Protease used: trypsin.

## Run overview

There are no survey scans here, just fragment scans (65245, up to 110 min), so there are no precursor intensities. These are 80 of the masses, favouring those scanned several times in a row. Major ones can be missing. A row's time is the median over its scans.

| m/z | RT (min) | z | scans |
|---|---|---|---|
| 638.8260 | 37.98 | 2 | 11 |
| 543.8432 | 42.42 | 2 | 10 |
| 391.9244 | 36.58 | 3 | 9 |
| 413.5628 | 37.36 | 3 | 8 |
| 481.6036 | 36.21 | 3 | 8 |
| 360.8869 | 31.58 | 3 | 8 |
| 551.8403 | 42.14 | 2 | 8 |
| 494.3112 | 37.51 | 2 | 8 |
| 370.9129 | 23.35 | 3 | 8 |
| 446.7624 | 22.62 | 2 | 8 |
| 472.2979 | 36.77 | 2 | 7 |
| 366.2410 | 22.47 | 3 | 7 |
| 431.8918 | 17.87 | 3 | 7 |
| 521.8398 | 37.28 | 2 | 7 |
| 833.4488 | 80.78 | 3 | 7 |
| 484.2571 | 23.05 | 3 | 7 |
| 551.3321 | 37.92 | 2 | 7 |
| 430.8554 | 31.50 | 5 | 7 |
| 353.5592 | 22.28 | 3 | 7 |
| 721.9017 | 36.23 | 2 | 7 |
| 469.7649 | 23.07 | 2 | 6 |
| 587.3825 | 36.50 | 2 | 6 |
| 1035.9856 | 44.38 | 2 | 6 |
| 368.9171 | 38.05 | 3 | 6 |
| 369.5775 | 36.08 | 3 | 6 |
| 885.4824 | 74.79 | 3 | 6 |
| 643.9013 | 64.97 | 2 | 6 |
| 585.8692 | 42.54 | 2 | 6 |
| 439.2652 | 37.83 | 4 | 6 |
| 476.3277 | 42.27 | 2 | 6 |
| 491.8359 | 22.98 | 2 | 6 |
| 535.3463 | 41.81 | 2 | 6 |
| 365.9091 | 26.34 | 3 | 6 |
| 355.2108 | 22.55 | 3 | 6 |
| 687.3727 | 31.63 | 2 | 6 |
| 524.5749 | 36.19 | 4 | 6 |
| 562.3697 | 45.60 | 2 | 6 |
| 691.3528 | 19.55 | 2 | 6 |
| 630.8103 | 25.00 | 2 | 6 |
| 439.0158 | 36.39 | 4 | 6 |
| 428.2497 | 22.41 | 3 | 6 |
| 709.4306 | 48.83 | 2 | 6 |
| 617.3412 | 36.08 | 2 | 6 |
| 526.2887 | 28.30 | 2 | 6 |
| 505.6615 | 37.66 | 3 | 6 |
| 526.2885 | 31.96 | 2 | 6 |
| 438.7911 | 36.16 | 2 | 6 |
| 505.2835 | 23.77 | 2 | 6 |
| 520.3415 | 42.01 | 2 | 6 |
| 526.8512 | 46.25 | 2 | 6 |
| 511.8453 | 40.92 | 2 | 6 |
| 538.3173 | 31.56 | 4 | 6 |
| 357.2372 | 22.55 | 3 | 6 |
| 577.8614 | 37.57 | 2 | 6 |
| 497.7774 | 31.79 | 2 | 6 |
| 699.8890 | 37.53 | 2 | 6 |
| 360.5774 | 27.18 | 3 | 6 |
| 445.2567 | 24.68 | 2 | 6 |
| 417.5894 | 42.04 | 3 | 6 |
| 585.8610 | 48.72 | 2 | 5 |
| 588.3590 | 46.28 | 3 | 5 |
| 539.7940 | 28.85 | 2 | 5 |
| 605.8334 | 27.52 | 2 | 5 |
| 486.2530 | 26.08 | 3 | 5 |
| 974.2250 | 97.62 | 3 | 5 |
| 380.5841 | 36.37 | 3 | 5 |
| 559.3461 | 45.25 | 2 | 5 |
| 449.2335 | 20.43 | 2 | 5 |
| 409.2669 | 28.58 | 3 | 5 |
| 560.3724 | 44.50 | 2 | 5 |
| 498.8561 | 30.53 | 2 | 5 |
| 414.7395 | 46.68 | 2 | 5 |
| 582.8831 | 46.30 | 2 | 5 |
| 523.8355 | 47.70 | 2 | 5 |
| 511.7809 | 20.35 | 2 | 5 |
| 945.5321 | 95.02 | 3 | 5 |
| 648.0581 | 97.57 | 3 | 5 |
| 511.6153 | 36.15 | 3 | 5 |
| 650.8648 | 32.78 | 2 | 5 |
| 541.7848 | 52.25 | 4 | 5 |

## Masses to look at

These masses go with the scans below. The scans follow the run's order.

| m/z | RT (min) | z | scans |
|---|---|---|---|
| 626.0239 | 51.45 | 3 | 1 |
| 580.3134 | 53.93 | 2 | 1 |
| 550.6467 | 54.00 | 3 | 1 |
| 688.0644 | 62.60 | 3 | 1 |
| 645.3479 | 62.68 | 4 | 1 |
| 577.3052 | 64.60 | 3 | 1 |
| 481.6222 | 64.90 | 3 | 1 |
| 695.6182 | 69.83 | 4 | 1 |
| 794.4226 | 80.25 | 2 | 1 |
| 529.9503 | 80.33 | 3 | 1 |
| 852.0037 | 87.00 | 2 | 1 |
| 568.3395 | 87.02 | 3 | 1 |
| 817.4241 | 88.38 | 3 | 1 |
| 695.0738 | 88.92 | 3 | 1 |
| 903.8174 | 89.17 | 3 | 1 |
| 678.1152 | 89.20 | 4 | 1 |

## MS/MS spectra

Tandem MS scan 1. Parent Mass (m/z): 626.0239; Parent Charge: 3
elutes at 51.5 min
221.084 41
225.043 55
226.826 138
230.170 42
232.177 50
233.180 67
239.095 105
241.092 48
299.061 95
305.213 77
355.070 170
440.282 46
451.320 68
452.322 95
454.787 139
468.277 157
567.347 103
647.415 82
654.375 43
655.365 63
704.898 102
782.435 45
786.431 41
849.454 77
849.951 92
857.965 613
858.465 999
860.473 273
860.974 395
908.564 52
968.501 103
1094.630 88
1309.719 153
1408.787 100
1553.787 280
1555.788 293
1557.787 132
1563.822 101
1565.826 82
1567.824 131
Peptide candidates:
1. (+304.21)-YVSQGEMIGK(+304.21)R - 99%
Fragment annotation:
cleaved tag: 305.213
a1: 440.282
y5²⁺: 454.787
b1: 468.277
b2: 567.347
y3-NH3: 647.415
b3: 654.375
y9²⁺: 655.365
y10²⁺: 704.898
b4: 782.435
y5: 908.564
b6: 968.501
y7: 1094.630
y9: 1309.719
y10: 1408.787

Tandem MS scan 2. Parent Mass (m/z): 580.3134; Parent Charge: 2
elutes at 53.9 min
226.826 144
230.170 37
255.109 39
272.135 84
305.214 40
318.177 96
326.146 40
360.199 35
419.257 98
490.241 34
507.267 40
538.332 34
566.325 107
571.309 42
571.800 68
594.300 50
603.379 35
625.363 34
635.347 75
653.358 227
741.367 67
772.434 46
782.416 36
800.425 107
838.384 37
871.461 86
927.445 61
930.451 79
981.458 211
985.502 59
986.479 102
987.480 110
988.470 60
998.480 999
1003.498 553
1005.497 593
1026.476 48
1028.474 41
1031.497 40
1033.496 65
Peptide candidates:
1. (+304.21)-NFSFANR - 99%
Fragment annotation:
y2-NH3: 272.135
cleaved tag: 305.214
y3: 360.199
b1: 419.257
y4-NH3: 490.241
y4: 507.267
a2: 538.332
b2: 566.325
prec-H2O²⁺: 571.309
prec-NH3²⁺: 571.800
y5: 594.300
a3: 625.363
b3-H2O: 635.347
b3: 653.358
y6: 741.367
a4: 772.434
b4-H2O: 782.416
b4: 800.425
b5: 871.461
b6: 985.502

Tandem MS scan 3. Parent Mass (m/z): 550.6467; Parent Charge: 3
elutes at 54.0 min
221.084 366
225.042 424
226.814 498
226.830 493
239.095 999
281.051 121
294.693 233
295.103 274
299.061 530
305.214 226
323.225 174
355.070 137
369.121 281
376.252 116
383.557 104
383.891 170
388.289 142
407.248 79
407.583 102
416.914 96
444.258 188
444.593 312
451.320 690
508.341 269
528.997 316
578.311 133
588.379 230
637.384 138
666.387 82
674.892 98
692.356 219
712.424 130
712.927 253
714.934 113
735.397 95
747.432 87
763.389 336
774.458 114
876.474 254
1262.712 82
Peptide candidates:
1. (+304.21)-GTDNALWHK(+304.21) - 99%
Fragment annotation:
y2²⁺: 294.693
cleaved tag: 305.214
y1: 451.320
b3: 578.311
y2: 588.379
b4: 692.356
a5: 735.397
b5: 763.389
y3: 774.458
b6: 876.474

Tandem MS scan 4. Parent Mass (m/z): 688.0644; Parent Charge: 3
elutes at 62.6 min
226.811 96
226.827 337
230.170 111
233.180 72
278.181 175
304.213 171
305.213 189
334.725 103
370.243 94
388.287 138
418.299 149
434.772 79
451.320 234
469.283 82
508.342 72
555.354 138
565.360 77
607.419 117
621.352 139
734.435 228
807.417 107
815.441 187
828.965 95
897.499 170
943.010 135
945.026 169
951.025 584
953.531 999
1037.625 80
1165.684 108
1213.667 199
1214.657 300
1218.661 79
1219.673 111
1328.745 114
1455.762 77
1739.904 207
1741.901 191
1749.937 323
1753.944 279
Peptide candidates:
1. (+304.21)-TSQLYQTLTDRK(+304.21) - 99%
Fragment annotation:
y2²⁺: 304.213
cleaved tag: 305.213
y1: 451.320
y2: 607.419
b3: 621.352
b4: 734.435
y11²⁺: 828.965
b5: 897.499
y6: 1037.625
y7: 1165.684
y8: 1328.745
b10: 1455.762

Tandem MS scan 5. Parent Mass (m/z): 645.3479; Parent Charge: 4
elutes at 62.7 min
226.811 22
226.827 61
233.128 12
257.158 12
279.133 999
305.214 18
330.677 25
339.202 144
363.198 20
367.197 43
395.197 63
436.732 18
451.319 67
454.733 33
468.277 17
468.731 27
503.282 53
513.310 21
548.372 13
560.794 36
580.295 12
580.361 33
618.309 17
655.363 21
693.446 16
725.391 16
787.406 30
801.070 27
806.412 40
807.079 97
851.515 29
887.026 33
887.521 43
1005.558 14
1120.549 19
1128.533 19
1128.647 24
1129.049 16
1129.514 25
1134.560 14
Peptide candidates:
1. (+304.21)-YWAAK(+304.21)DDDFSVVQNRR - 90%
Fragment annotation:
cleaved tag: 305.214
b1: 468.277
y8²⁺: 503.282
y9²⁺: 560.794
y10²⁺: 618.309
y5-NH3: 655.363
b3: 725.391
b8²⁺: 787.406
y8: 1005.558

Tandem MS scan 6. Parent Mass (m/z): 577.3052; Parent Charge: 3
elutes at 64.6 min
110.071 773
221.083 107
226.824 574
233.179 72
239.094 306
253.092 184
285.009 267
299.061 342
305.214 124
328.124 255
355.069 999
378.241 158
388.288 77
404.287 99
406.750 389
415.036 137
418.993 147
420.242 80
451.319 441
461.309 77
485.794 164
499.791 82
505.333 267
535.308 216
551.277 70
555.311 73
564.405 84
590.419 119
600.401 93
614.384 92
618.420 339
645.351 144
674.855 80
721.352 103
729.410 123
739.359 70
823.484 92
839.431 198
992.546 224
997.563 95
Peptide candidates:
1. (+304.21)-VTIHGWAYGIHDG - 99%
Fragment annotation:
immonium H: 110.071
cleaved tag: 305.214
y3: 328.124
b4²⁺: 378.241
b1: 404.287
b5²⁺: 406.750
b6²⁺: 499.791
b2: 505.333
b7²⁺: 535.308
a3: 590.419
b3-H2O: 600.401
b3: 618.420
b9²⁺: 645.351

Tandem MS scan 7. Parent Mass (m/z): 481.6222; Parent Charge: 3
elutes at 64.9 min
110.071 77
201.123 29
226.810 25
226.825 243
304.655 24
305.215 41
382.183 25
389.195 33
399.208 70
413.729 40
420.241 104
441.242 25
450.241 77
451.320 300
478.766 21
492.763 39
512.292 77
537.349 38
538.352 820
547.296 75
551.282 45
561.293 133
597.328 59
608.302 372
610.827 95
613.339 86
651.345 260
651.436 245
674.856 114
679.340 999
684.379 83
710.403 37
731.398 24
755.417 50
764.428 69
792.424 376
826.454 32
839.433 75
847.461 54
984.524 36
Peptide candidates:
1. (+304.21)-DMGAIISK(+304.21) - 99%
Fragment annotation:
int(IS): 201.123
cleaved tag: 305.215
b1: 420.241
y1: 451.320
y2: 538.352
b2: 551.282
b3: 608.302
a4: 651.345
y3: 651.436
b4: 679.340
a5: 764.428
b5: 792.424
Looks chimeric with: (+304.21)-YELHHHVQITDPAIVAAATLSHR [z=6] - y3 399.208, y4 512.292, y5 613.339, y6 684.379, b3 710.403, y7 755.417, y8 826.454, b4 847.461, b5 984.524

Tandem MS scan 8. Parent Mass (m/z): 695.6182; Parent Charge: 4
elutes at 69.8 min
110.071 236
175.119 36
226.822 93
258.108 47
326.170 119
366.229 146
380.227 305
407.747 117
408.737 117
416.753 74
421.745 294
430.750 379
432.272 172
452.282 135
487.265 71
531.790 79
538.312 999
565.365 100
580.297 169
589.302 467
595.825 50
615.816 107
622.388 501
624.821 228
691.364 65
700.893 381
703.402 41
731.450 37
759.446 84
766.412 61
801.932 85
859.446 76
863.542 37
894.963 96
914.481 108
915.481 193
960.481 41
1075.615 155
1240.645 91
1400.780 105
Peptide candidates:
1. (+304.21)-FIGHTMADAMPLDPDK(+304.21)NAAR - 99%
Fragment annotation:
immonium H: 110.071
y1: 175.119
int(ADA): 258.108
int(PLD): 326.170
b4²⁺: 380.227
b5-H2O²⁺: 421.745
b5²⁺: 430.750
y5²⁺: 432.272
b1: 452.282
b6-H2O²⁺: 487.265
b7²⁺: 531.790
y7²⁺: 538.312
b2: 565.365
b8-H2O²⁺: 580.297
b8²⁺: 589.302
y8²⁺: 595.825
b9-H2O²⁺: 615.816
b3: 622.388
b9²⁺: 624.821
prec-NH3⁴⁺: 691.364
y10²⁺: 700.893
a4: 731.450
b4: 759.446
y11²⁺: 766.412
y12²⁺: 801.932
y13²⁺: 859.446
y5: 863.542
y14²⁺: 894.963
y15²⁺: 960.481
y7: 1075.615
y10: 1400.780

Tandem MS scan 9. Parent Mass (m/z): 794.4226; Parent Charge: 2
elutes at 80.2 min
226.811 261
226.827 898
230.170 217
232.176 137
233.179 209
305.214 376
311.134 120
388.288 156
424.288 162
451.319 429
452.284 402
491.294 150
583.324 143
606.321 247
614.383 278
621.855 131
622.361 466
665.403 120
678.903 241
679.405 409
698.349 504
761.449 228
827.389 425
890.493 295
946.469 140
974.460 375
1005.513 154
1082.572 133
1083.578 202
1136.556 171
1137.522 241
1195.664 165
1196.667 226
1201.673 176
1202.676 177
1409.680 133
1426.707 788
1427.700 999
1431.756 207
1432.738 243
Peptide candidates:
1. (+304.21)-FMDEFYK(+304.21) - 99%
Fragment annotation:
cleaved tag: 305.214
a1: 424.288
y1: 451.319
b1: 452.284
b2: 583.324
y2: 614.383
b3: 698.349
y3: 761.449
b4: 827.389
y4: 890.493
a5: 946.469
b5: 974.460
y5: 1005.513
y6: 1136.556
b6: 1137.522

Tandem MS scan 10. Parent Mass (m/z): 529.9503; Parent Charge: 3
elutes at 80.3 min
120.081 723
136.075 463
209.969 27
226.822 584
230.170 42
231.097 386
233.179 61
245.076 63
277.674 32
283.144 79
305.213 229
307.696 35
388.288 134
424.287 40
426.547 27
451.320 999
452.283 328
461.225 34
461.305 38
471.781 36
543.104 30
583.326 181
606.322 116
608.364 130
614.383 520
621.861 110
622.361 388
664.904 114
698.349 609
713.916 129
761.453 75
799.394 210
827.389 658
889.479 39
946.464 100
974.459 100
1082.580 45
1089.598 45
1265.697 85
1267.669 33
The same neutral mass as scan 9, in a different charge state and at about the same time. The peaks in common include that scan's b1, b2, b3, b4, b5, y1, y2 and y3.
Peptide candidates:
1. (+304.21)-FMDEFYK(+304.21) - 99%
Fragment annotation:
immonium F: 120.081
immonium Y: 136.075
int(DE): 245.076
cleaved tag: 305.213
y2²⁺: 307.696
a1: 424.287
y1: 451.320
b1: 452.283
b2: 583.326
y2: 614.383
b3: 698.349
y3: 761.453
a4: 799.394
b4: 827.389
a5: 946.464
b5: 974.459

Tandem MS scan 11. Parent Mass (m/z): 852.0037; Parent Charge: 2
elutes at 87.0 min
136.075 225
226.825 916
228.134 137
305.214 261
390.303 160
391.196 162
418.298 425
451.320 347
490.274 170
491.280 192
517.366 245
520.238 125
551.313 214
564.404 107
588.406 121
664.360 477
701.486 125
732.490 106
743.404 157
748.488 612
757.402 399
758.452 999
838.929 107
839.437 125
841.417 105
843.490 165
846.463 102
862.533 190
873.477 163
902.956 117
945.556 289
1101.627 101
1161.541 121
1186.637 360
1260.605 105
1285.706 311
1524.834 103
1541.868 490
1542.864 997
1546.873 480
Peptide candidates:
1. (+304.21)-LVALEDGVSLLNR - 99%
Fragment annotation:
cleaved tag: 305.214
a1: 390.303
b1: 418.298
b2: 517.366
b3: 588.406
b4: 701.486
y7: 758.452
prec-NH3²⁺: 843.490
y8: 873.477
b6: 945.556
y11: 1186.637
y12: 1285.706

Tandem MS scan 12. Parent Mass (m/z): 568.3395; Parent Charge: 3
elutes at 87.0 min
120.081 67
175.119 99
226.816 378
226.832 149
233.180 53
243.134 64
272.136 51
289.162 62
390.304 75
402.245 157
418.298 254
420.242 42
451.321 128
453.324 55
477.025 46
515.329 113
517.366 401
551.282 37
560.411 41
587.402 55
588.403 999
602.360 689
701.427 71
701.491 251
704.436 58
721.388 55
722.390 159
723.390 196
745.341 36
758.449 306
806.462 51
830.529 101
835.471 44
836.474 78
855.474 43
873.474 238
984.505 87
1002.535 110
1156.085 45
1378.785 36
The same neutral mass as scan 11, at another charge and at about the same time. The peaks in common include that scan's b1, b2, b3, b4, y7 and y8.
Peptide candidates:
1. (+304.21)-LVALEDGVSLLNR - 99%
Fragment annotation:
y1: 175.119
int(LE): 243.134
y2-NH3: 272.136
y2: 289.162
a1: 390.304
y3: 402.245
b1: 418.298
y4: 515.329
b2: 517.366
a3: 560.411
b3: 588.403
y5: 602.360
y6: 701.427
b4: 701.491
y7: 758.449
b5: 830.529
y8-H2O: 855.474
y8: 873.474
y9-H2O: 984.505

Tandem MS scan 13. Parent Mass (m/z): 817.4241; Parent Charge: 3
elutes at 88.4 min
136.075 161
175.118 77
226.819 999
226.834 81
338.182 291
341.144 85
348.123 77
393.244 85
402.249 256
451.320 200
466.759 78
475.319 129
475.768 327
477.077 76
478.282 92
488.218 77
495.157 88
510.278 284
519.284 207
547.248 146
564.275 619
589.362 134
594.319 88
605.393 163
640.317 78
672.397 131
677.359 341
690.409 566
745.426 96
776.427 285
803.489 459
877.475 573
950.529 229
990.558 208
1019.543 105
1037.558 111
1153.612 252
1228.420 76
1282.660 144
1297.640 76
Peptide candidates:
1. (+304.21)-GINTLM(+15.99)SMEYLTVIPEYR - 99%
Fragment annotation:
immonium Y: 136.075
y1: 175.118
y2: 338.182
int(SME): 348.123
b2: 475.319
int(M(+15.99)SME): 495.157
y4-NH3: 547.248
y4: 564.275
b3: 589.362
b4-H2O: 672.397
y5: 677.359
b4: 690.409
y6: 776.427
b5: 803.489
y7: 877.475
b6: 950.529
y8: 990.558
b7-H2O: 1019.543
b7: 1037.558
y9: 1153.612
y10: 1282.660
b9: 1297.640

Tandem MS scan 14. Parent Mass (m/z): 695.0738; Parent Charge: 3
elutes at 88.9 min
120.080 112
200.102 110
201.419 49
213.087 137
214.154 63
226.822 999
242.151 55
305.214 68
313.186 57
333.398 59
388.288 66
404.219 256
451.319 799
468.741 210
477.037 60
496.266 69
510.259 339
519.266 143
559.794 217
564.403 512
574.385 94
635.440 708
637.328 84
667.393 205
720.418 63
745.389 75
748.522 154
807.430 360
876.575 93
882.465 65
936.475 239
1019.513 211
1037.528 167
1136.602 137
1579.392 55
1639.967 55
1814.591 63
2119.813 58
Peptide candidates:
1. (+304.21)-ACGTGLETVAQIALK(+304.21) - 99%
Fragment annotation:
int(AQ): 200.102
int(QI-CO): 214.154
int(QI): 242.151
cleaved tag: 305.214
int(AQI): 313.186
y1: 451.319
y2: 564.403
y3: 635.440
b4: 637.328
y4: 748.522
b6: 807.430
y5: 876.575
b7: 936.475
b8-H2O: 1019.513
b8: 1037.528
b9: 1136.602

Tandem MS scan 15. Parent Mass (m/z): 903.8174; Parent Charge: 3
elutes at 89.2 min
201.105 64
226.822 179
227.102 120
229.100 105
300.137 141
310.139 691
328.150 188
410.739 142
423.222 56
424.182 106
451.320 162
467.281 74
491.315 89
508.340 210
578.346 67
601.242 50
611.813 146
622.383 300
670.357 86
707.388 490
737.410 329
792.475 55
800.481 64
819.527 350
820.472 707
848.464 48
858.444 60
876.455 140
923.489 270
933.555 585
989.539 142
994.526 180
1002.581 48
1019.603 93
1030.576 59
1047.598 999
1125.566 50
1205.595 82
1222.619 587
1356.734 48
Peptide candidates:
1. (+304.21)-SVSELLNPETLPMAWDNGK(+304.21) - 99%
Fragment annotation:
int(PM-CO): 201.105
int(PE): 227.102
int(PM): 229.100
int(PMA): 300.137
int(PET-H2O): 310.139
int(PET): 328.150
y1: 451.320
b2: 491.315
y2: 508.340
b3: 578.346
int(PMAWD): 601.242
y8²⁺: 611.813
y3: 622.383
b4: 707.388
y4: 737.410
a5: 792.475
b5: 820.472
y5: 923.489
b6: 933.555
y6: 994.526
a7: 1019.603
b7-NH3: 1030.576
b7: 1047.598
y7: 1125.566
y8-NH3: 1205.595
y8: 1222.619
b10-H2O: 1356.734

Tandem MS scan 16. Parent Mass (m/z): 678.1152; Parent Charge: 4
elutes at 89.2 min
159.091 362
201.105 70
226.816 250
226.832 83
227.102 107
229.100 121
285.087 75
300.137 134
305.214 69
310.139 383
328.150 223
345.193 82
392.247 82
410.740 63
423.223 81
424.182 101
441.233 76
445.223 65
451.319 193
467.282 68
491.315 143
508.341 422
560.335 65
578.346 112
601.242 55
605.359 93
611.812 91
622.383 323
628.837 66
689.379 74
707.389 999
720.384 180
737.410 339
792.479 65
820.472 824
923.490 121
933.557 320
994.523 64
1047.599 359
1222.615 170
Same neutral mass as scan 15, in a different charge state and at about the same time. Shared peaks include scan 15's y1, y2, y3, y4, y5, y6, y8 and y8²⁺.
Peptide candidates:
1. (+304.21)-SVSELLNPETLPMAWDNGK(+304.21) - 99%
Fragment annotation:
immonium W: 159.091
int(PM-CO): 201.105
int(PE): 227.102
int(PM): 229.100
int(PMA): 300.137
cleaved tag: 305.214
int(PET-H2O): 310.139
int(PET): 328.150
b1: 392.247
int(PETL): 441.233
y1: 451.319
b2: 491.315
y2: 508.341
b3-H2O: 560.335
b3: 578.346
int(PMAWD): 601.242
y3-NH3: 605.359
y8²⁺: 611.812
y3: 622.383
b4-H2O: 689.379
b4: 707.389
y4-NH3: 720.384
y4: 737.410
a5: 792.479
b5: 820.472
y5: 923.490
b6: 933.557
y6: 994.523
b7: 1047.599
y8: 1222.615

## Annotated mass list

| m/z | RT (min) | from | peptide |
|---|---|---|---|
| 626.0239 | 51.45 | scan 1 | (+304.21)-YVSQGEMIGK(+304.21)R |
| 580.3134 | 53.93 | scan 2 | (+304.21)-NFSFANR |
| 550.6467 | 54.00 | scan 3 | (+304.21)-GTDNALWHK(+304.21) |
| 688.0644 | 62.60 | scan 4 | (+304.21)-TSQLYQTLTDRK(+304.21) |
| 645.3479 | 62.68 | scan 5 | (+304.21)-YWAAK(+304.21)DDDFSVVQNRR |
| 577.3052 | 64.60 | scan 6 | (+304.21)-VTIHGWAYGIHDG |
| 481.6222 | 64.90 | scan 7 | (+304.21)-DMGAIISK(+304.21) |
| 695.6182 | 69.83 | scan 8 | (+304.21)-FIGHTMADAMPLDPDK(+304.21)NAAR |
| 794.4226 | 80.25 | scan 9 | (+304.21)-FMDEFYK(+304.21) |
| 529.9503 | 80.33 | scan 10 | (+304.21)-FMDEFYK(+304.21) |
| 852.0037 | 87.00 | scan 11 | (+304.21)-LVALEDGVSLLNR |
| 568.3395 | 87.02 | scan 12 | (+304.21)-LVALEDGVSLLNR |
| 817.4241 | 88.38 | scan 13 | (+304.21)-GINTLM(+15.99)SMEYLTVIPEYR |
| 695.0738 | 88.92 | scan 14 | (+304.21)-ACGTGLETVAQIALK(+304.21) |
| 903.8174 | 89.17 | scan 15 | (+304.21)-SVSELLNPETLPMAWDNGK(+304.21) |
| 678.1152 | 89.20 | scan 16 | (+304.21)-SVSELLNPETLPMAWDNGK(+304.21) |